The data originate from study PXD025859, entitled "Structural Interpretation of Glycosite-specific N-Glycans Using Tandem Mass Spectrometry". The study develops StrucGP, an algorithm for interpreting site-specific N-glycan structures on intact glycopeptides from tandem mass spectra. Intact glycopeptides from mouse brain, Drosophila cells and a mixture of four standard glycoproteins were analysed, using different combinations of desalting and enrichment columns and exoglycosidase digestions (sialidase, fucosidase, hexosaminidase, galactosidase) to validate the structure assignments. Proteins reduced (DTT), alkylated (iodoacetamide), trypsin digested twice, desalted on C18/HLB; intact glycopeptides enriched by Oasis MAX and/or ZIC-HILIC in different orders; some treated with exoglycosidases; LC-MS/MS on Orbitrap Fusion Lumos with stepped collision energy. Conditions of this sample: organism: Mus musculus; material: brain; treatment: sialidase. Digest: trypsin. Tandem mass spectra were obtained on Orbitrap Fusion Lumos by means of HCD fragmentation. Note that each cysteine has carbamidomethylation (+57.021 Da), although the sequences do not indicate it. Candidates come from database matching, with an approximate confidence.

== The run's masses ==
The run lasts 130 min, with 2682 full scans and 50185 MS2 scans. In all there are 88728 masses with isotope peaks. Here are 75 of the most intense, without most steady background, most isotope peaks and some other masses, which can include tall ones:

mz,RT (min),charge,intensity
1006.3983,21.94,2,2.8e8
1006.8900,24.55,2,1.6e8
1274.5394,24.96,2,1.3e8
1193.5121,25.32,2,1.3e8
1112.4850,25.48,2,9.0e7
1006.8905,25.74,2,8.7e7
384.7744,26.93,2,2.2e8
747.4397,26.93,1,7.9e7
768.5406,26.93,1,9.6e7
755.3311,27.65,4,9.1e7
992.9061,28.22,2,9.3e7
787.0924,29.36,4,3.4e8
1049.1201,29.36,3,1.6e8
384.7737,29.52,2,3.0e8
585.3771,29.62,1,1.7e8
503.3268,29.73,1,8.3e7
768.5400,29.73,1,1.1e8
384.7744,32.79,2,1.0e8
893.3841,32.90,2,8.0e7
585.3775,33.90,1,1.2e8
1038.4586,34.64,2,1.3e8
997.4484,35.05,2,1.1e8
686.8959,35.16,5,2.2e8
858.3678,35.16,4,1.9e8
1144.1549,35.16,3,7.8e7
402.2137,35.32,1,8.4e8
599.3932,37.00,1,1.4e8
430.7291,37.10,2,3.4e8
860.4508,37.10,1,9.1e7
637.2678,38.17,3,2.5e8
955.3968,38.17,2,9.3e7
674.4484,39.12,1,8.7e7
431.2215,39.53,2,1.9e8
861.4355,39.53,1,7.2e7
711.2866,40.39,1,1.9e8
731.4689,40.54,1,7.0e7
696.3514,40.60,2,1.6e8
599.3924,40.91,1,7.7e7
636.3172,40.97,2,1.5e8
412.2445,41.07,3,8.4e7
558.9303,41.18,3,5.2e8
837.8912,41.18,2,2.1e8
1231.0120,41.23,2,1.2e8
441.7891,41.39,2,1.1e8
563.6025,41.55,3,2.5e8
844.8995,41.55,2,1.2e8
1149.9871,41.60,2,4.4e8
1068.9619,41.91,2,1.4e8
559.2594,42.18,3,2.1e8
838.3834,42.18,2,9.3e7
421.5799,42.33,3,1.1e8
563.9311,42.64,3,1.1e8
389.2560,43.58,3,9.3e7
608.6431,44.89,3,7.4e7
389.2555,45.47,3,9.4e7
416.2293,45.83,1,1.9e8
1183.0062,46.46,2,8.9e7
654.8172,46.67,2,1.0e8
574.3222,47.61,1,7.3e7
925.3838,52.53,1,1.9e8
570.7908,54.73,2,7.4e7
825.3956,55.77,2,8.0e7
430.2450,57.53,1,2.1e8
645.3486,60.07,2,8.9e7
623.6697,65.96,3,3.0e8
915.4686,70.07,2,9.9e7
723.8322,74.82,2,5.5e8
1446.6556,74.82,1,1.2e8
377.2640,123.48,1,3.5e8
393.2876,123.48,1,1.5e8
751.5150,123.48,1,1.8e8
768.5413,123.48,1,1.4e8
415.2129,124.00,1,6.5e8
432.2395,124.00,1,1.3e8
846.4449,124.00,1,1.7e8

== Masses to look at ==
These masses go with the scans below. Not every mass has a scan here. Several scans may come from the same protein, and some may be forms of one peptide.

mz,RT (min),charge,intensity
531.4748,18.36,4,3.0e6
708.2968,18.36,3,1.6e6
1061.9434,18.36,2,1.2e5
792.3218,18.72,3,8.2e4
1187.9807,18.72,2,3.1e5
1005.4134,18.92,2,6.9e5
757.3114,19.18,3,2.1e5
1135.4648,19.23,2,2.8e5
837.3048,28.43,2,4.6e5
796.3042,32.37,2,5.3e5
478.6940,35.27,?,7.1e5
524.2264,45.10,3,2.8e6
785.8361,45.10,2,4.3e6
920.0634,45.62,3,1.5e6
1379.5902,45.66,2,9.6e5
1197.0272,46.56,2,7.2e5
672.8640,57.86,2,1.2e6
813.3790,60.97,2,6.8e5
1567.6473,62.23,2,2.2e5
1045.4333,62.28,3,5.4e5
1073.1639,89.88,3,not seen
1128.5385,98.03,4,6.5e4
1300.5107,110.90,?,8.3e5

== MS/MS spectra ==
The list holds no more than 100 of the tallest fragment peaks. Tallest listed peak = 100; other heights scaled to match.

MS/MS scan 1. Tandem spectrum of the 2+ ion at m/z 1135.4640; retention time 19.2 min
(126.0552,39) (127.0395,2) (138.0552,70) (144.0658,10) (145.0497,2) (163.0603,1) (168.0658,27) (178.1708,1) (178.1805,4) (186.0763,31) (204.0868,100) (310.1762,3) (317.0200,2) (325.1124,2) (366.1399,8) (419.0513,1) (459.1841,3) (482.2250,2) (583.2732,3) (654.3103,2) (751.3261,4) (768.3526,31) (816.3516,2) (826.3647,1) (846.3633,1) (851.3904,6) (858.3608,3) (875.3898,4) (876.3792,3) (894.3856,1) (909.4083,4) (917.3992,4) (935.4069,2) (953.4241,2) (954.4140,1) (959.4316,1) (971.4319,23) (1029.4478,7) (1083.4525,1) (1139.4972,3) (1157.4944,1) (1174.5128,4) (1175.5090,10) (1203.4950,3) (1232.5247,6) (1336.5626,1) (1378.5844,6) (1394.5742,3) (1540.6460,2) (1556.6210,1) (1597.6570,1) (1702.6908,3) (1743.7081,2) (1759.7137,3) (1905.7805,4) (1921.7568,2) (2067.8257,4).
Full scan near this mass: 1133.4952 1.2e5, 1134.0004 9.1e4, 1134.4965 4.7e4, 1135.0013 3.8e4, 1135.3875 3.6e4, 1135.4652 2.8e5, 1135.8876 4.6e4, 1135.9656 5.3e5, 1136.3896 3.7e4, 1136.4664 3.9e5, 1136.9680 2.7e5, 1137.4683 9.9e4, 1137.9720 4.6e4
First choice: N(HexNAc5Hex3)ATGDYK (90%)
Source protein: CD166 antigen (Alcam, Q61490)
Fragment ions: 310.1762 (y2) | 482.2250 (y4) | 583.2732 (y5) | 654.3103 (y6) | 459.1841 (b5) | 138.0552 (ox HexNAc fragment) | 144.0658 (ox HexNAc fragment) | 168.0658 (ox HexNAc-2H2O) | 186.0763 (ox HexNAc-H2O) | 204.0868 (ox HexNAc) | 366.1399 (ox HexHexNAc) | 768.3526 (Y0) | 971.4319 (Y1) | 1174.5128 (Y2) | 1336.5626 (Y3)

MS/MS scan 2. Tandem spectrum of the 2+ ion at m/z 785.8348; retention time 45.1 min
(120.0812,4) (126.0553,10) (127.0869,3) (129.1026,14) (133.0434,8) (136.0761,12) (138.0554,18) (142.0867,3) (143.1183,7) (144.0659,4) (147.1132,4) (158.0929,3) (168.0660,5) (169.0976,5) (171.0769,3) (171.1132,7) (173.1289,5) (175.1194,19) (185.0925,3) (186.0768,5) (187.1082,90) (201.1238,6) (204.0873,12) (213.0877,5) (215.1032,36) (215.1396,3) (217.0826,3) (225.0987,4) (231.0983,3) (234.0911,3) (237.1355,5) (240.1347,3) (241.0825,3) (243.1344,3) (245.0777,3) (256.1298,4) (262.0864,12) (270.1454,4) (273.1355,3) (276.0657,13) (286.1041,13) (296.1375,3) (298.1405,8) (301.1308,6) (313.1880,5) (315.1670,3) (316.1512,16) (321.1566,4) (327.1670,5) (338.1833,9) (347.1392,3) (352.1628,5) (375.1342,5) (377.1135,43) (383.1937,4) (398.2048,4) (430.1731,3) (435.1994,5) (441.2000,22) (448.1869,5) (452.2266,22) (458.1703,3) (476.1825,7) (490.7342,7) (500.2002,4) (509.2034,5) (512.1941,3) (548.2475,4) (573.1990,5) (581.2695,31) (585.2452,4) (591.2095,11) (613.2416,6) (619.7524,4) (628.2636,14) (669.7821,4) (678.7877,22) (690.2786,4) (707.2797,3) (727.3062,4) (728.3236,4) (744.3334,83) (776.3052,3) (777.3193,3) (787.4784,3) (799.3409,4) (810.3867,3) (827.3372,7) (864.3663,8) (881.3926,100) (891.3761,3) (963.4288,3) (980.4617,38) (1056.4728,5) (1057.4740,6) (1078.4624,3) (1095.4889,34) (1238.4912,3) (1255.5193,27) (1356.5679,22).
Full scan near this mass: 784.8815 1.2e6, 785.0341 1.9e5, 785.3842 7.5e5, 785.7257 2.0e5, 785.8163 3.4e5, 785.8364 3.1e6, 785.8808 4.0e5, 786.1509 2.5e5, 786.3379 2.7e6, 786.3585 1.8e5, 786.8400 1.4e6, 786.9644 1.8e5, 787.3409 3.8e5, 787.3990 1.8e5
First choice: DVTCDVHYENYR (99%)
Source protein: Septin-5 (Septin5, Q9Z2Q6)
Fragment ions: 175.1194 (y1) | 338.1833 (y2) | 452.2266 (y3) | 581.2695 (y4) | 744.3334 (y5) | 881.3926 (y6) | 441.2000 (y6++) | 980.4617 (y7) | 490.7342 (y7++) | 1095.4889 (y8) | 548.2475 (y8++) | 1255.5193 (y9) | 628.2636 (y9++) | 1356.5679 (y10) | 678.7877 (y10++) | 728.3236 (y11++) | 215.1032 (b2) | 316.1512 (b3) | 476.1825 (b4) | 591.2095 (b5) | 690.2786 (b6) | 827.3372 (b7) | 158.0929 (y1-NH3) | 321.1566 (y2-NH3) | 435.1994 (y3-NH3) | 727.3062 (y5-NH3) | 864.3663 (y6-NH3) | 963.4288 (y7-NH3) | 1078.4624 (y8-NH3) | 1238.4912 (y9-NH3) | 619.7524 (y9-NH3++) | 669.7821 (y10-H2O++) | 298.1405 (b3-H2O) | 458.1703 (b4-H2O) | 573.1990 (b5-H2O) | 187.1082 (a2) | 448.1869 (a4) | 799.3409 (a7) | 777.3193 (precursor-NH3++) | 173.1289 (internal-VT-CO) | 201.1238 (internal-VT) | 234.0911 (internal-TC-CO) | 237.1355 (internal-VH) | 262.0864 (internal-TC) | 273.1355 (internal-HY-CO) | 276.0657 (internal-CD) | 301.1308 (internal-HY) | 352.1628 (internal-DVH) | 375.1342 (internal-CDV) | 377.1135 (internal-TCD) | 430.1731 (internal-HYE) | 512.1941 (internal-CDVH) | 133.0434 (imm C(cam)) | 136.0761 (imm Y)

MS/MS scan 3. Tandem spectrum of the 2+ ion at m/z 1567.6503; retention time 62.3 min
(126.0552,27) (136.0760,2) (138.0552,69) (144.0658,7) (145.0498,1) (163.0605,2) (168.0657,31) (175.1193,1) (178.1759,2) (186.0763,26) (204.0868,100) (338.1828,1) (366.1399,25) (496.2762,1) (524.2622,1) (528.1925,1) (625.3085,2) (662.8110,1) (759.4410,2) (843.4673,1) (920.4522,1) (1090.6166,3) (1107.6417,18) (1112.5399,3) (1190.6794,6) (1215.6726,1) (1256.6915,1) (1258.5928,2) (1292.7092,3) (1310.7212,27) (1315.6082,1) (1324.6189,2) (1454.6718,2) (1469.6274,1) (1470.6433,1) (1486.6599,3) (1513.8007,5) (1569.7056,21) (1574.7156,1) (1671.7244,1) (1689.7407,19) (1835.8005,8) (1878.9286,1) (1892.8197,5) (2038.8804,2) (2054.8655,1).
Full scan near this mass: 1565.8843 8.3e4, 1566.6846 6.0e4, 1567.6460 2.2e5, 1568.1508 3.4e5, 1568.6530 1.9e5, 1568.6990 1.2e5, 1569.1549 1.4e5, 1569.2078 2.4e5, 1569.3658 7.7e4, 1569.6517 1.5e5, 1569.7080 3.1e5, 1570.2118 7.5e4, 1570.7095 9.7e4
First choice: DSYPDGN(HexNAc5Hex3Fuc1)ITWYR (90%)
Source protein: CD166 antigen (Alcam, Q61490)
Fragment ions: 175.1193 (y1) | 338.1828 (y2) | 524.2622 (y3) | 625.3085 (y4) | 138.0552 (ox HexNAc fragment) | 144.0658 (ox HexNAc fragment) | 168.0657 (ox HexNAc-2H2O) | 186.0763 (ox HexNAc-H2O) | 204.0868 (ox HexNAc) | 366.1399 (ox HexHexNAc) | 528.1925 (ox Hex2HexNAc) | 1486.6599 (Y0) | 1689.7407 (Y1) | 1835.8005 (Y1+Fuc) | 1892.8197 (Y2) | 2038.8804 (Y2+Fuc) | 2054.8655 (Y3) | 136.0760 (imm Y)

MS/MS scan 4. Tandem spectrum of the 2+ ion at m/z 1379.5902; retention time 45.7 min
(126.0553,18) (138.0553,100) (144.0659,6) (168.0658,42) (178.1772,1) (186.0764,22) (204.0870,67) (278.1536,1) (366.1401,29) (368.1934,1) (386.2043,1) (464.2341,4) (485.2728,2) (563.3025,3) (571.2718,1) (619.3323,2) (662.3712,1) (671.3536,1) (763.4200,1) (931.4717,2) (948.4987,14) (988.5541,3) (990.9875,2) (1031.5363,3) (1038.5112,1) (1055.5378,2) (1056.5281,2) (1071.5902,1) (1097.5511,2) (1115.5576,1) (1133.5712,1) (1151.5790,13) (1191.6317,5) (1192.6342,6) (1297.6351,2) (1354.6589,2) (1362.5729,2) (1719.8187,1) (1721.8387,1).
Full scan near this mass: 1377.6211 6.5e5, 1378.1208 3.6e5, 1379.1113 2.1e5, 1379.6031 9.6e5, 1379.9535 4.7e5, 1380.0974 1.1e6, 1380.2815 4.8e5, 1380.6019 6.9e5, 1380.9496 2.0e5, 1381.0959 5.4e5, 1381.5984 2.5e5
First choice: N(HexNAc5Hex4Fuc1)ATVVWMK (90%)
Source protein: CD166 antigen (Alcam, Q61490)
Fragment ions: 278.1536 (y2) | 464.2341 (y3) | 563.3025 (y4) | 662.3712 (y5) | 763.4200 (y6) | 386.2043 (b4) | 485.2728 (b5) | 671.3536 (b6) | 368.1934 (b4-H2O) | 138.0553 (ox HexNAc fragment) | 144.0659 (ox HexNAc fragment) | 168.0658 (ox HexNAc-2H2O) | 186.0764 (ox HexNAc-H2O) | 204.0870 (ox HexNAc) | 366.1401 (ox HexHexNAc) | 948.4987 (Y0) | 1151.5790 (Y1) | 1297.6351 (Y1+Fuc) | 1354.6589 (Y2)

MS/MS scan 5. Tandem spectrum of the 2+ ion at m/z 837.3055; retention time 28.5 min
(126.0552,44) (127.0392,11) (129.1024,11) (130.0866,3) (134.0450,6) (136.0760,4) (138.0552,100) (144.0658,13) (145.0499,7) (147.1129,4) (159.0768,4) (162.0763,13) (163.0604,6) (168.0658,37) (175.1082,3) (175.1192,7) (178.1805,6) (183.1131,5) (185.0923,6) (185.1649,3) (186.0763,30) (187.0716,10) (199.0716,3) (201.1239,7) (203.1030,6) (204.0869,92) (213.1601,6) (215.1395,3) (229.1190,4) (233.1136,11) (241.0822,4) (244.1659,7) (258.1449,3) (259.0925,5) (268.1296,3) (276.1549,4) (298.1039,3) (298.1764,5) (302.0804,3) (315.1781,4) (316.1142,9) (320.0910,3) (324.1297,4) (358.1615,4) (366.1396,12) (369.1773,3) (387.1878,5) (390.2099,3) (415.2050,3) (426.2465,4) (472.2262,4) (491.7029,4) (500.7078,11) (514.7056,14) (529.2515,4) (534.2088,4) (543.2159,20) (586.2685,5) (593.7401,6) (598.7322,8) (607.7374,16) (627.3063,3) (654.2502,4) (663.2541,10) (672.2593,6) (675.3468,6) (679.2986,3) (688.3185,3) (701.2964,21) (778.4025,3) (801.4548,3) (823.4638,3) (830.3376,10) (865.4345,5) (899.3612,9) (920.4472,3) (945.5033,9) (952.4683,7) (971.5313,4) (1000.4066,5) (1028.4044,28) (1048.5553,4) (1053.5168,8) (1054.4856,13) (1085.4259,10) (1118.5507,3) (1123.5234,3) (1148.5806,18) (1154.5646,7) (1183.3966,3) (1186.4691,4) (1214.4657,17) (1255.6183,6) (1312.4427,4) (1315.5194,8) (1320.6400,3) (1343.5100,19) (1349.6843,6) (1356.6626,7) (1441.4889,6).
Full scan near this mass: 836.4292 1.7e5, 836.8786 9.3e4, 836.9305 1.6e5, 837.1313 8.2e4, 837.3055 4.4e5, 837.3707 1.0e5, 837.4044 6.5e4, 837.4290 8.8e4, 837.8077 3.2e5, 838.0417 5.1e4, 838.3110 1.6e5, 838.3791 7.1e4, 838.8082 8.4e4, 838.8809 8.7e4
First choice: RGGGSGGGDES(ph)EGEEVD (99%)
Source protein: Transcriptional regulator protein Pur-beta (Purb, O35295)
Fragment ions: 134.0450 (y1) | 233.1136 (y2) | 415.2050 (b5) | 472.2262 (b6) | 529.2515 (b7) | 586.2685 (b8) | 701.2964 (b9) | 830.3376 (b10) | 1183.3966 (b13) | 1312.4427 (b14) | 1441.4889 (b15) | 899.3612 (b11-H3PO4) | 1028.4044 (b12-H3PO4) | 514.7056 (b12-H3PO4++) | 1085.4259 (b13-H3PO4) | 543.2159 (b13-H3PO4++) | 1214.4657 (b14-H3PO4) | 607.7374 (b14-H3PO4++) | 1343.5100 (b15-H3PO4) | 672.2593 (b15-H3PO4++) | 298.1039 (internal-EGE-H2O) | 316.1142 (internal-EGE) | 358.1615 (internal-EEV)

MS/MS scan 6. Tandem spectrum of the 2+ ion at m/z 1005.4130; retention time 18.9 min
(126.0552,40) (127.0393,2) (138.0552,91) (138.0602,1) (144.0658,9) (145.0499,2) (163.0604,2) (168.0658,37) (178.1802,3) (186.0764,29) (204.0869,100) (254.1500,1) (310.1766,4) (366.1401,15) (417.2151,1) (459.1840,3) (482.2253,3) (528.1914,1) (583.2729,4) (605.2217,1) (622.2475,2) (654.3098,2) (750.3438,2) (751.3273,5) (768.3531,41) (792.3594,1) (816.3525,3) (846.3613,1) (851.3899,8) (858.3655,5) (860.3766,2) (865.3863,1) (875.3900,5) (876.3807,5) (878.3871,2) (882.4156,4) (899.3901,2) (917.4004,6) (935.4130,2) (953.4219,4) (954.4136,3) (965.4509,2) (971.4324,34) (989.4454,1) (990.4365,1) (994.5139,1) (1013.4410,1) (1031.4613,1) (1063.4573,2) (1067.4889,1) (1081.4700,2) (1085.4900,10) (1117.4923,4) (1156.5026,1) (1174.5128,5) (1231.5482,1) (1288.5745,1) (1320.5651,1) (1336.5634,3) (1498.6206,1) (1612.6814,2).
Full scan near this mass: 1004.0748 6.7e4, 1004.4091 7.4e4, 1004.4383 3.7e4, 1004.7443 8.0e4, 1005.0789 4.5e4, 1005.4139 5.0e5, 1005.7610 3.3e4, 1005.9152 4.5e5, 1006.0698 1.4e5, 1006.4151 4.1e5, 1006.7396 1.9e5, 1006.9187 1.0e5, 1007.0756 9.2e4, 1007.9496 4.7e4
First choice: N(HexNAc3Hex3Fuc1)ATGDYK (90%)
Source protein: CD166 antigen (Alcam, Q61490)
Fragment ions: 310.1766 (y2) | 482.2253 (y4) | 583.2729 (y5) | 654.3098 (y6) | 459.1840 (b5) | 622.2475 (b6) | 605.2217 (b6-NH3) | 138.0552 (ox HexNAc fragment) | 144.0658 (ox HexNAc fragment) | 168.0658 (ox HexNAc-2H2O) | 186.0764 (ox HexNAc-H2O) | 204.0869 (ox HexNAc) | 366.1401 (ox HexHexNAc) | 528.1914 (ox Hex2HexNAc) | 768.3531 (Y0) | 971.4324 (Y1) | 1117.4923 (Y1+Fuc) | 1174.5128 (Y2) | 1320.5651 (Y2+Fuc) | 1336.5634 (Y3) | 1498.6206 (Y4)

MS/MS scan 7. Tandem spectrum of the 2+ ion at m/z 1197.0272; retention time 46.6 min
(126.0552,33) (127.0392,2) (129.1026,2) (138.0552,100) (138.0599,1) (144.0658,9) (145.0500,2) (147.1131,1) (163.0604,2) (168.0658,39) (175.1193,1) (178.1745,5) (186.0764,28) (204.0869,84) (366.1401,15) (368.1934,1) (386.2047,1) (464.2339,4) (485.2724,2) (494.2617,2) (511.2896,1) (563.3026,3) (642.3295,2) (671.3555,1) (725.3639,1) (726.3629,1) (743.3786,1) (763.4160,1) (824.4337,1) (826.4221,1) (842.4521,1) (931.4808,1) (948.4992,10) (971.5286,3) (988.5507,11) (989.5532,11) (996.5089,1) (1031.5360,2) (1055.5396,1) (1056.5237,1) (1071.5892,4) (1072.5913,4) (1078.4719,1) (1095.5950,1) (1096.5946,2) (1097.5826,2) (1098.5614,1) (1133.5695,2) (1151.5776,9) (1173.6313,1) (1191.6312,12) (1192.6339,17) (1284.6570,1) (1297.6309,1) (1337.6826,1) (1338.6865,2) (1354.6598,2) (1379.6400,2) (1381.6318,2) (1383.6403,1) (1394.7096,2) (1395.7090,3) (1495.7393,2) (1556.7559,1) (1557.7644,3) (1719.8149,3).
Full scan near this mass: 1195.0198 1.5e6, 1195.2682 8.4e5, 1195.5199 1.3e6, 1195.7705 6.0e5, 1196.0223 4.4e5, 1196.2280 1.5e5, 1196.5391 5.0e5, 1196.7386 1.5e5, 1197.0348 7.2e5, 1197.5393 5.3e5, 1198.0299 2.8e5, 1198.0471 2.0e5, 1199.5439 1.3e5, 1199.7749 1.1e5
First choice: N(HexNAc4Hex3Fuc1)ATVVWMK (90%)
Source protein: CD166 antigen (Alcam, Q61490)
Fragment ions: 147.1131 (y1) | 464.2339 (y3) | 563.3026 (y4) | 763.4160 (y6) | 386.2047 (b4) | 485.2724 (b5) | 671.3555 (b6) | 129.1026 (y1-H2O) | 368.1934 (b4-H2O) | 138.0552 (ox HexNAc fragment) | 144.0658 (ox HexNAc fragment) | 168.0658 (ox HexNAc-2H2O) | 186.0764 (ox HexNAc-H2O) | 204.0869 (ox HexNAc) | 366.1401 (ox HexHexNAc) | 948.4992 (Y0) | 1151.5776 (Y1) | 1297.6309 (Y1+Fuc) | 1354.6598 (Y2)

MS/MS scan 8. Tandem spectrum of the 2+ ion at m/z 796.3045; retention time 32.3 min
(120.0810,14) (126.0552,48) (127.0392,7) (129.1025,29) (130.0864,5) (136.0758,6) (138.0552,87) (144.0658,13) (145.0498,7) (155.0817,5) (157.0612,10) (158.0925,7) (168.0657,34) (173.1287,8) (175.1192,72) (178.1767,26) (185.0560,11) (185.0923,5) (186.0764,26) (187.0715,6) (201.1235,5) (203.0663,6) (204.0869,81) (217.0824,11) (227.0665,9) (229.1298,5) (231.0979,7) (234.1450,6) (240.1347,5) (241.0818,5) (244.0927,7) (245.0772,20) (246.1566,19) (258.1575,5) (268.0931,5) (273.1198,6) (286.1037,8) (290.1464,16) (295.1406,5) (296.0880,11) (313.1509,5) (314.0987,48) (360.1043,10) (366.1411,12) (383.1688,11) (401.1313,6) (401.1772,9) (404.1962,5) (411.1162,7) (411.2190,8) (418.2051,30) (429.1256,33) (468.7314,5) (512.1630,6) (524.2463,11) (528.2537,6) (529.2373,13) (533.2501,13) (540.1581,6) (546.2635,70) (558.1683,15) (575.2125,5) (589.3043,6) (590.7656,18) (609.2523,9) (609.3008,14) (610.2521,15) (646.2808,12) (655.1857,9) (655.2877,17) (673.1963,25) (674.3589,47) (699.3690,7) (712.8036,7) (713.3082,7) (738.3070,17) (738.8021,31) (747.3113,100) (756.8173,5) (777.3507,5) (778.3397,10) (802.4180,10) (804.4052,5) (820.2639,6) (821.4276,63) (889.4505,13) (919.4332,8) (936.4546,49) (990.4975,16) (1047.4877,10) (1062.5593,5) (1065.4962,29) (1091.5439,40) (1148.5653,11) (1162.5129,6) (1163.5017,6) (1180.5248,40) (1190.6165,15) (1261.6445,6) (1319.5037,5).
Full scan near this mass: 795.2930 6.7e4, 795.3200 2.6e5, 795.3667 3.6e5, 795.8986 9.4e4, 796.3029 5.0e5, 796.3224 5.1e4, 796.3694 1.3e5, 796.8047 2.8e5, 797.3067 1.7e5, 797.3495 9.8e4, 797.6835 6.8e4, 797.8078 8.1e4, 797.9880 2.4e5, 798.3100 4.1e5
First choice: S(ph)DEDEDFKQQDR (99%)
Source protein: Septin-5 (Septin5, Q9Z2Q6)
Fragment ions: 175.1192 (y1) | 290.1464 (y2) | 418.2051 (y3) | 546.2635 (y4) | 674.3589 (y5) | 821.4276 (y6) | 411.2190 (y6++) | 936.4546 (y7) | 468.7314 (y7++) | 1065.4962 (y8) | 533.2501 (y8++) | 1180.5248 (y9) | 590.7656 (y9++) | 655.2877 (y10++) | 712.8036 (y11++) | 158.0925 (y1-NH3) | 273.1198 (y2-NH3) | 401.1772 (y3-NH3) | 528.2537 (y4-H2O) | 529.2373 (y4-NH3) | 804.4052 (y6-NH3) | 919.4332 (y7-NH3) | 1047.4877 (y8-H2O) | 524.2463 (y8-H2O++) | 1162.5129 (y9-H2O) | 1163.5017 (y9-NH3) | 646.2808 (y10-H2O++) | 185.0560 (b2-H3PO4) | 314.0987 (b3-H3PO4) | 429.1256 (b4-H3PO4) | 558.1683 (b5-H3PO4) | 673.1963 (b6-H3PO4) | 820.2639 (b7-H3PO4) | 1319.5037 (b11-H3PO4) | 747.3113 (precursor-H3PO4++) | 217.0824 (internal-DE-CO) | 227.0665 (internal-DE-H2O) | 244.0927 (internal-QD) | 245.0772 (internal-DE) | 360.1043 (internal-DED) | 120.0810 (imm F) | 713.3082 (y11++ 13C)

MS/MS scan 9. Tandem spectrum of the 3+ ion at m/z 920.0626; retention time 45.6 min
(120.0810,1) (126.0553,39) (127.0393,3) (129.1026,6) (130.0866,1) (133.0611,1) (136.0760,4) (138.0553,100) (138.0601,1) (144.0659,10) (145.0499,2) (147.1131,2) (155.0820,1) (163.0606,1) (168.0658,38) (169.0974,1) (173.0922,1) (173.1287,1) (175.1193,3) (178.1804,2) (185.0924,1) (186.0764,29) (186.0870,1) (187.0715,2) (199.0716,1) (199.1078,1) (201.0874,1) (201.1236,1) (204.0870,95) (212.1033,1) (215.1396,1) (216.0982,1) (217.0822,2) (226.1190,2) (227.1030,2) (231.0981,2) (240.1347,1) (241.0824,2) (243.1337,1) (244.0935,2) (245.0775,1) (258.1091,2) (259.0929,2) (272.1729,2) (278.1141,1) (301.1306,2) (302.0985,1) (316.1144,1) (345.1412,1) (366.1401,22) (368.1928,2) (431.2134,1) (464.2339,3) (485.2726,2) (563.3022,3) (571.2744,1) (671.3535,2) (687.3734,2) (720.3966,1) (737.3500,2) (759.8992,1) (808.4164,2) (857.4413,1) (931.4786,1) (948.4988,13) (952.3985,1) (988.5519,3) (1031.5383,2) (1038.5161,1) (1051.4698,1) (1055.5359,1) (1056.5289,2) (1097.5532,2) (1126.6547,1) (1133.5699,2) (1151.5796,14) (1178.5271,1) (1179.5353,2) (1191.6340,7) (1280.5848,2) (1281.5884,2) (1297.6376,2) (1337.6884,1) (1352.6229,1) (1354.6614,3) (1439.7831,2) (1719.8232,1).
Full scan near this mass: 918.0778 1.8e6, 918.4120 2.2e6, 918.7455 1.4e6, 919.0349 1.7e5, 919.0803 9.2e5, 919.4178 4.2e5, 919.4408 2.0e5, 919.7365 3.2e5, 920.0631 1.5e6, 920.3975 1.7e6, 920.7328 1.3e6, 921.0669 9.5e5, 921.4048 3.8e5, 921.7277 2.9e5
First choice: N(HexNAc5Hex4Fuc1)ATVVWMK (90%)
Source protein: CD166 antigen (Alcam, Q61490)
Fragment ions: 147.1131 (y1) | 464.2339 (y3) | 563.3022 (y4) | 186.0870 (b2) | 485.2726 (b5) | 671.3535 (b6) | 129.1026 (y1-H2O) | 130.0866 (y1-NH3) | 368.1928 (b4-H2O) | 138.0553 (ox HexNAc fragment) | 144.0659 (ox HexNAc fragment) | 168.0658 (ox HexNAc-2H2O) | 186.0764 (ox HexNAc-H2O) | 204.0870 (ox HexNAc) | 366.1401 (ox HexHexNAc) | 948.4988 (Y0) | 1151.5796 (Y1) | 1297.6376 (Y1+Fuc) | 1354.6614 (Y2) | 155.0820 (internal-AT-H2O) | 173.0922 (internal-AT) | 173.1287 (internal-TV-CO) | 201.1236 (internal-TV)

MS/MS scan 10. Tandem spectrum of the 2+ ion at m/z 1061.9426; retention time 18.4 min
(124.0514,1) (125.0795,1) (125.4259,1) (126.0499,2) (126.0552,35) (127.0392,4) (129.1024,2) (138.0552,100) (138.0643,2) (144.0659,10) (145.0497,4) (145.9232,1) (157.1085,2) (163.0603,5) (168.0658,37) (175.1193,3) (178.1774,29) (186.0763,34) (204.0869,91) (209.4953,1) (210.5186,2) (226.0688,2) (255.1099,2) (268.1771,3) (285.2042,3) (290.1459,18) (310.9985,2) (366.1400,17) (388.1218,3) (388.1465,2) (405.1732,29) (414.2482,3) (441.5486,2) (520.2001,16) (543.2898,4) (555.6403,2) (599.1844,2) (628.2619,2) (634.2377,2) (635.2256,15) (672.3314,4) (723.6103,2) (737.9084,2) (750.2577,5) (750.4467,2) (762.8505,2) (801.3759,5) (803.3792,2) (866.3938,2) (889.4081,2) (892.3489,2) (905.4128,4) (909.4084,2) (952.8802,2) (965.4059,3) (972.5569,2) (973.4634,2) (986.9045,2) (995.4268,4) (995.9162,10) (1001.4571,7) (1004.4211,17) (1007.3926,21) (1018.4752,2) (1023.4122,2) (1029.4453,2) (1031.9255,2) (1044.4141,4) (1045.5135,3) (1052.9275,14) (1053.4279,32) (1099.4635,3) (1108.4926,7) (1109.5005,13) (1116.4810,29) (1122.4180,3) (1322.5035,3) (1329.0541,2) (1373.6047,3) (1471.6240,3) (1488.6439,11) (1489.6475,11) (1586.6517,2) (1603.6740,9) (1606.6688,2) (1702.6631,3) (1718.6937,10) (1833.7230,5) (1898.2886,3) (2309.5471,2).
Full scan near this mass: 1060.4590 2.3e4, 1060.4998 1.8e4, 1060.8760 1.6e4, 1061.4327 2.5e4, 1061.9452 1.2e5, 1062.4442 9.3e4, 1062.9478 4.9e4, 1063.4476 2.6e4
First choice: RQGAEGTPSPNYDDDDDDR (85%)
Source protein: E3 ubiquitin-protein ligase CBL (CBL, A0A8V0ZY53, Gallus gallus)
Fragment ions: 175.1193 (y1) | 290.1459 (y2) | 405.1732 (y3) | 520.2001 (y4) | 635.2256 (y5) | 750.2577 (y6) | 1373.6047 (b13) | 1488.6439 (b14) | 1603.6740 (b15) | 1718.6937 (b16) | 1833.7230 (b17) | 157.1085 (y1-H2O) | 388.1465 (y3-NH3) | 1471.6240 (b14-NH3) | 1586.6517 (b15-NH3) | 1052.9275 (precursor-H2O++) | 1053.4279 (precursor-NH3++) | 1489.6475 (b14 13C)

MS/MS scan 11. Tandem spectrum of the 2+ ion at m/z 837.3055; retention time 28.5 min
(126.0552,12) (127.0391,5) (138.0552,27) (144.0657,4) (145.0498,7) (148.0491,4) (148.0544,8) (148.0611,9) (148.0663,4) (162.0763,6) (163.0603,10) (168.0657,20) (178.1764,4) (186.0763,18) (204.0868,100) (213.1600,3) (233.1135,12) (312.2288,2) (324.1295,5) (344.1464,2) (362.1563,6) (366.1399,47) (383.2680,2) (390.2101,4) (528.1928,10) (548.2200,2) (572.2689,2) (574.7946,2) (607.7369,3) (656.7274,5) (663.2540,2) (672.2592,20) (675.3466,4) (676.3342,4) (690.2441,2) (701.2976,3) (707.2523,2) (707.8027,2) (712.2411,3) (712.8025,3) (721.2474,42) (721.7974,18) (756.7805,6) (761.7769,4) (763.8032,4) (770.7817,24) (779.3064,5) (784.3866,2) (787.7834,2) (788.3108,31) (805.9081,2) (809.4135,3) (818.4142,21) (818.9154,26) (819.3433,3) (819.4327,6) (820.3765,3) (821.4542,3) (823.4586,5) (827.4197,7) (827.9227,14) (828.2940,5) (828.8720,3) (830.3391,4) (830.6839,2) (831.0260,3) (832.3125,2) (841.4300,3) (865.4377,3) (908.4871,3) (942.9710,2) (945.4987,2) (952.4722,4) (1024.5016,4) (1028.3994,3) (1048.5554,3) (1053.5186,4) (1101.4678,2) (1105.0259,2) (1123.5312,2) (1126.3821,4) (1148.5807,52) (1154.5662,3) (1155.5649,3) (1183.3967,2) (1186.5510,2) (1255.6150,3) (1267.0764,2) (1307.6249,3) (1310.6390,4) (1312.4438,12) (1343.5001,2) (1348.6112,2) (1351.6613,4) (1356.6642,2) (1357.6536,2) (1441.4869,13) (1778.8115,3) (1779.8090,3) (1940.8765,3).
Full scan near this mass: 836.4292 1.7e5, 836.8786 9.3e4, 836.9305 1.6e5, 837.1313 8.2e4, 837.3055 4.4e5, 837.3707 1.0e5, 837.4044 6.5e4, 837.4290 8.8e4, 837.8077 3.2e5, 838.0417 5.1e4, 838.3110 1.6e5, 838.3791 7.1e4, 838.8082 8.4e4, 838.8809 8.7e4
Same precursor as scan 5 and at about the same time. Recurring here: that scan's b9, b10, b13, b14, b15 and y2.
First choice: RGGGSGGGDES(ph)EGEEVD (90%)
Source protein: Transcriptional regulator protein Pur-beta (Purb, O35295)
Fragment ions: 233.1135 (y2) | 362.1563 (y3) | 548.2200 (y5) | 701.2976 (b9) | 830.3391 (b10) | 1126.3821 (b12) | 1183.3967 (b13) | 1312.4438 (b14) | 656.7274 (b14++) | 1441.4869 (b15) | 721.2474 (b15++) | 770.7817 (b16++) | 344.1464 (y3-H2O) | 1028.3994 (b12-H3PO4) | 607.7369 (b14-H3PO4++) | 1343.5001 (b15-H3PO4) | 672.2592 (b15-H3PO4++) | 712.2411 (b15-H2O++) | 721.7974 (b16-H3PO4++) | 761.7769 (b16-H2O++) | 788.3108 (precursor-H3PO4++) | 828.2940 (precursor-H2O++)

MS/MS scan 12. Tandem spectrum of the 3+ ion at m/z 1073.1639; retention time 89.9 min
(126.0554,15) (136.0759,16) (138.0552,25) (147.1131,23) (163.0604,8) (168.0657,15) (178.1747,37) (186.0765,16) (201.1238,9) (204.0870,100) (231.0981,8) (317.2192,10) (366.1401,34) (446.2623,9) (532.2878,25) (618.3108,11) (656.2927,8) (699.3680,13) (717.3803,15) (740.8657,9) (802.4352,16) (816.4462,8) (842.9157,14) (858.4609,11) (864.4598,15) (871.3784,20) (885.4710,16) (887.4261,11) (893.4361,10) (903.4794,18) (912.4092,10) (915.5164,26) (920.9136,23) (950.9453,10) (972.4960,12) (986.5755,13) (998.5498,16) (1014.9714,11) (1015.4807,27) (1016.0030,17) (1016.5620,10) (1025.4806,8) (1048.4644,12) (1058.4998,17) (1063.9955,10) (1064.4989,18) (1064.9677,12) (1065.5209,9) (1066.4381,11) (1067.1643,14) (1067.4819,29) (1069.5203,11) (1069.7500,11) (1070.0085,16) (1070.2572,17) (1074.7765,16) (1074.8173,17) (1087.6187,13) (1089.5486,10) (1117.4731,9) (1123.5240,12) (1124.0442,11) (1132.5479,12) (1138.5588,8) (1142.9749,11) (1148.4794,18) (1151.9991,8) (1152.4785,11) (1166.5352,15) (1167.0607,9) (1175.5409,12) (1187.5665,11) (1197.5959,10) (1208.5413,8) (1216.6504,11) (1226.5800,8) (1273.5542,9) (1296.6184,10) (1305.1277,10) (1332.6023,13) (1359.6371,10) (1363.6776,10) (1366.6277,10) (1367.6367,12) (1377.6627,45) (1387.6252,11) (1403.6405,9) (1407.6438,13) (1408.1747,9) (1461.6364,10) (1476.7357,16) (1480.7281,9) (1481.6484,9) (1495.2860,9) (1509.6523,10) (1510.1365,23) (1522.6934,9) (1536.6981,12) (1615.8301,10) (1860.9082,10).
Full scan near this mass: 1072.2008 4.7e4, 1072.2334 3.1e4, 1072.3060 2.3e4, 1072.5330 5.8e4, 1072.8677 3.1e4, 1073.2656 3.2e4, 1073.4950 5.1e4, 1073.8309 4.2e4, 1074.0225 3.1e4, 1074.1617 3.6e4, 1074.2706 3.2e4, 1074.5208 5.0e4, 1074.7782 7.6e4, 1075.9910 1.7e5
First choice: unknown

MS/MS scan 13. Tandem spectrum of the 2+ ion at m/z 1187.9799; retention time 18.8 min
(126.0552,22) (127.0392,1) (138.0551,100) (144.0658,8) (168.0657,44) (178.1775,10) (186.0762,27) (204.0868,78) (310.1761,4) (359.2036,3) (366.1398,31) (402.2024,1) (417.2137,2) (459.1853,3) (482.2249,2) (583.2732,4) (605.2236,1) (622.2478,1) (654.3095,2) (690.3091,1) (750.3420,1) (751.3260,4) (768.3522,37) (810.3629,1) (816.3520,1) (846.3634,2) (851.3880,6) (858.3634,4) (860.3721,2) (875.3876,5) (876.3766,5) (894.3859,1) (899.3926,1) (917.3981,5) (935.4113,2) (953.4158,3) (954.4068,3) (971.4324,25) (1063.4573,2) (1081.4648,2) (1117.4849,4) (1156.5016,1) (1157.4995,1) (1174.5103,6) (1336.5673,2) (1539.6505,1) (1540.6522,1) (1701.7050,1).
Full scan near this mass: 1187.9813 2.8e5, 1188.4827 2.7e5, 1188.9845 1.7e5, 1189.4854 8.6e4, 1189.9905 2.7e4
First choice: N(HexNAc4Hex4Fuc1)ATGDYK (90%)
Source protein: CD166 antigen (Alcam, Q61490)
Fragment ions: 310.1761 (y2) | 482.2249 (y4) | 583.2732 (y5) | 654.3095 (y6) | 459.1853 (b5) | 622.2478 (b6) | 605.2236 (b6-NH3) | 138.0551 (ox HexNAc fragment) | 144.0658 (ox HexNAc fragment) | 168.0657 (ox HexNAc-2H2O) | 186.0762 (ox HexNAc-H2O) | 204.0868 (ox HexNAc) | 366.1398 (ox HexHexNAc) | 768.3522 (Y0) | 971.4324 (Y1) | 1117.4849 (Y1+Fuc) | 1174.5103 (Y2) | 1336.5673 (Y3)

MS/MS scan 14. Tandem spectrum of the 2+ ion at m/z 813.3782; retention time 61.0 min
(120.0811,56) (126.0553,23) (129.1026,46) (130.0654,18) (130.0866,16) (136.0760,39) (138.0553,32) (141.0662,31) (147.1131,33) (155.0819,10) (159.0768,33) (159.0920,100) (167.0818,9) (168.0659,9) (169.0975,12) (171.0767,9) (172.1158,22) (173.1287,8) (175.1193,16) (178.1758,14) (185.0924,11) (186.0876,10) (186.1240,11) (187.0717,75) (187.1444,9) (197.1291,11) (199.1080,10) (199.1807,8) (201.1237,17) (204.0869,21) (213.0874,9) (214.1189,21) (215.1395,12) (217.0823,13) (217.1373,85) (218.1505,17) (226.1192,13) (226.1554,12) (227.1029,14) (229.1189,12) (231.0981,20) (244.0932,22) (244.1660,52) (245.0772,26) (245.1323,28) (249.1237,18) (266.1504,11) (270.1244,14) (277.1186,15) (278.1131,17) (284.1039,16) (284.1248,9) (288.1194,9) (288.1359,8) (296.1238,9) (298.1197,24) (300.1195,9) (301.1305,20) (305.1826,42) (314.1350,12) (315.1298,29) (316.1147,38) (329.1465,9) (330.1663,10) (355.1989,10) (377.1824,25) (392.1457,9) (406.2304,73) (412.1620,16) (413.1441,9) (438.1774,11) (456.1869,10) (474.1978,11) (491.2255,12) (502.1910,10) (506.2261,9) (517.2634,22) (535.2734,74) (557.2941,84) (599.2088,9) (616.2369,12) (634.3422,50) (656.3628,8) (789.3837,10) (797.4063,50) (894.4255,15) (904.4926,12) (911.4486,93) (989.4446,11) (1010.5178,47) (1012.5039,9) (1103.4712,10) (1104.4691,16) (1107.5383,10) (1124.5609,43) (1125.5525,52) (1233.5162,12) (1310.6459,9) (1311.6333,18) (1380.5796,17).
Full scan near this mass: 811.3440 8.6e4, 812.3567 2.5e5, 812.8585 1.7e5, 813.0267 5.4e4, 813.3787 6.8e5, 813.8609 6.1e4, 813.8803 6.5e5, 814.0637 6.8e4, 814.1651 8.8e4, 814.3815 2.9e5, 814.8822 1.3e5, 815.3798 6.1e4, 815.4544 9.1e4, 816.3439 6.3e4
First choice: ADQ(deam)WNVNYVETSAK (98%)
Source protein: Ras-related protein Ral-A (Rala, P63321)
Fragment ions: 147.1131 (y1) | 218.1505 (y2) | 305.1826 (y3) | 406.2304 (y4) | 535.2734 (y5) | 634.3422 (y6) | 797.4063 (y7) | 911.4486 (y8) | 1010.5178 (y9) | 1124.5609 (y10) | 1310.6459 (y11) | 187.0717 (b2) | 316.1147 (b3) | 502.1910 (b4) | 616.2369 (b5) | 129.1026 (y1-H2O) | 130.0866 (y1-NH3) | 201.1237 (y2-NH3) | 517.2634 (y5-H2O) | 894.4255 (y8-NH3) | 1107.5383 (y10-NH3) | 599.2088 (b5-NH3) | 159.0768 (a2) | 288.1194 (a3) | 474.1978 (a4) | 186.1240 (internal-NV-CO) | 213.0874 (internal-ET-H2O) | 214.1189 (internal-NV) | 217.0823 (internal-DQ(deam)-CO) | 229.1189 (internal-VE) | 231.0981 (internal-ET) | 245.0772 (internal-DQ(deam)) | 278.1131 (internal-NY) | 301.1305 (internal-WN) | 330.1663 (internal-VET) | 377.1824 (internal-VNY) | 491.2255 (internal-NVNY) | 506.2261 (internal-NYVE) | 136.0760 (imm Y) | 159.0920 (imm W)

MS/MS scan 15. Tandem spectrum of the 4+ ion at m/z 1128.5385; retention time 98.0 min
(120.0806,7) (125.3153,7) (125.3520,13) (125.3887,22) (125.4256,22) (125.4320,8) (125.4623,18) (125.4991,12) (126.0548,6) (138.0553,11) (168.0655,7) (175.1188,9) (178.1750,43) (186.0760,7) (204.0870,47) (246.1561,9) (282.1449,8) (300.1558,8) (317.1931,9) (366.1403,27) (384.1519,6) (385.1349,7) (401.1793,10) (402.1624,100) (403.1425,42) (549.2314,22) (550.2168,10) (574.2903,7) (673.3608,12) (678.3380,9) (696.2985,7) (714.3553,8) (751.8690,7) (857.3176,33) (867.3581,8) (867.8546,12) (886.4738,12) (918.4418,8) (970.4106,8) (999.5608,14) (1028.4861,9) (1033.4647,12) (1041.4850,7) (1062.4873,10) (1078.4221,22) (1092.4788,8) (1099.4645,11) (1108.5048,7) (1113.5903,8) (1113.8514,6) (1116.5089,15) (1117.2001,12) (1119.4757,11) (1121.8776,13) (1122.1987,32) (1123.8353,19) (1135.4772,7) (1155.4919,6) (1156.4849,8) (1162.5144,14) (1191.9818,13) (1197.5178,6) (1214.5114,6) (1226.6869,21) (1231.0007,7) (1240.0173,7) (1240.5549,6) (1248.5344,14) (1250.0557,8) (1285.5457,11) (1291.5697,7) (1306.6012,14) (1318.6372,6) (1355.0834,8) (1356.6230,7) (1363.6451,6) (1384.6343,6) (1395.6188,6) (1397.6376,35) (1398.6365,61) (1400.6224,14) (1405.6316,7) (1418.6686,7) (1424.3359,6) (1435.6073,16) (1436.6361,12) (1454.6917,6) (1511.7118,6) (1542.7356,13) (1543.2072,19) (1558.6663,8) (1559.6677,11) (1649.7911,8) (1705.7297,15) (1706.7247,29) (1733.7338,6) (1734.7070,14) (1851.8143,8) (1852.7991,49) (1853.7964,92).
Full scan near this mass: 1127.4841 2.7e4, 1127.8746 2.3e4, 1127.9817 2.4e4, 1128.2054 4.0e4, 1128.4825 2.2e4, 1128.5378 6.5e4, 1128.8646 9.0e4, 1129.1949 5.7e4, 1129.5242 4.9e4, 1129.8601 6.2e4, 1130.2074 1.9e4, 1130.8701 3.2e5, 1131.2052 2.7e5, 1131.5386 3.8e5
First choice: IPQSYEDQTVSQPEDQYSELFQIQDIPTDDIDLEPEKR isolated at M+2 (45%); else IPQSYEDQTVSQPEDQYSELFQIQ(deam)DIPTDDIDLEPEKR isolated at M+1 (5%)
Source protein: DmX-like protein 2 (DMXL2, Q8TDJ6, Homo sapiens), if the peptide is right
Fragment ions (top candidate): 175.1188 (y1) | 886.4738 (y7) | 999.5608 (y8) | 714.3553 (y12++) | 1062.4873 (b9) | 120.0806 (imm F)

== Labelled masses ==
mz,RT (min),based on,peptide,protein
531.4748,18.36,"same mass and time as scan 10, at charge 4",RQGAEGTPSPNYDDDDDDR,CBL
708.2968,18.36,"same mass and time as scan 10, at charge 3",RQGAEGTPSPNYDDDDDDR,CBL
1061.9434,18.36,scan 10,RQGAEGTPSPNYDDDDDDR,CBL
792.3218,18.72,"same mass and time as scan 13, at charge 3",N(HexNAc4Hex4Fuc1)ATGDYK,Alcam
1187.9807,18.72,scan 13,N(HexNAc4Hex4Fuc1)ATGDYK,Alcam
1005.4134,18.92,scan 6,N(HexNAc3Hex3Fuc1)ATGDYK,Alcam
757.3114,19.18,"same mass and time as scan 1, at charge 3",N(HexNAc5Hex3)ATGDYK,Alcam
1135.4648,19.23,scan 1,N(HexNAc5Hex3)ATGDYK,Alcam
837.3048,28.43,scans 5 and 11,RGGGSGGGDES(ph)EGEEVD,Purb
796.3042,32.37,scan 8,S(ph)DEDEDFKQQDR,Septin5
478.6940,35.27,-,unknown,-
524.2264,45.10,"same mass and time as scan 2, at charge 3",DVTCDVHYENYR,Septin5
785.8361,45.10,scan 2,DVTCDVHYENYR,Septin5
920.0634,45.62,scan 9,N(HexNAc5Hex4Fuc1)ATVVWMK,Alcam
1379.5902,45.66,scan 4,N(HexNAc5Hex4Fuc1)ATVVWMK,Alcam
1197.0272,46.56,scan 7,N(HexNAc4Hex3Fuc1)ATVVWMK,Alcam
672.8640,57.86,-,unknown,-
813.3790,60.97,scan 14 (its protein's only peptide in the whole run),ADQ(deam)WNVNYVETSAK,Rala (rests on one peptide)
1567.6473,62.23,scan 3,DSYPDGN(HexNAc5Hex3Fuc1)ITWYR,Alcam
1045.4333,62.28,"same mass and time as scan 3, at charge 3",DSYPDGN(HexNAc5Hex3Fuc1)ITWYR,Alcam
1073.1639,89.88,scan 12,unknown,-
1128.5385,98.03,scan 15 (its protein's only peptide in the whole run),IPQSYEDQTVSQPEDQYSELFQIQDIPTDDIDLEPEKR isolated at M+2 (only a guess),"DMXL2, if the peptide is right (rests on one peptide)"
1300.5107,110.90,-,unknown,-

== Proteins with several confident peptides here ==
- Scans 1, 3, 4, 6, 7, 9 and 13: 3 peptides of CD166 antigen (Alcam, Q61490). These scans cover residues 161-172, 306-312 and 361-368 of its 583 residues.
- Scans 2 and 8: 2 peptides of Septin-5 (Septin5, Q9Z2Q6). These scans cover residues 225-236 and 297-308 of its 369 residues.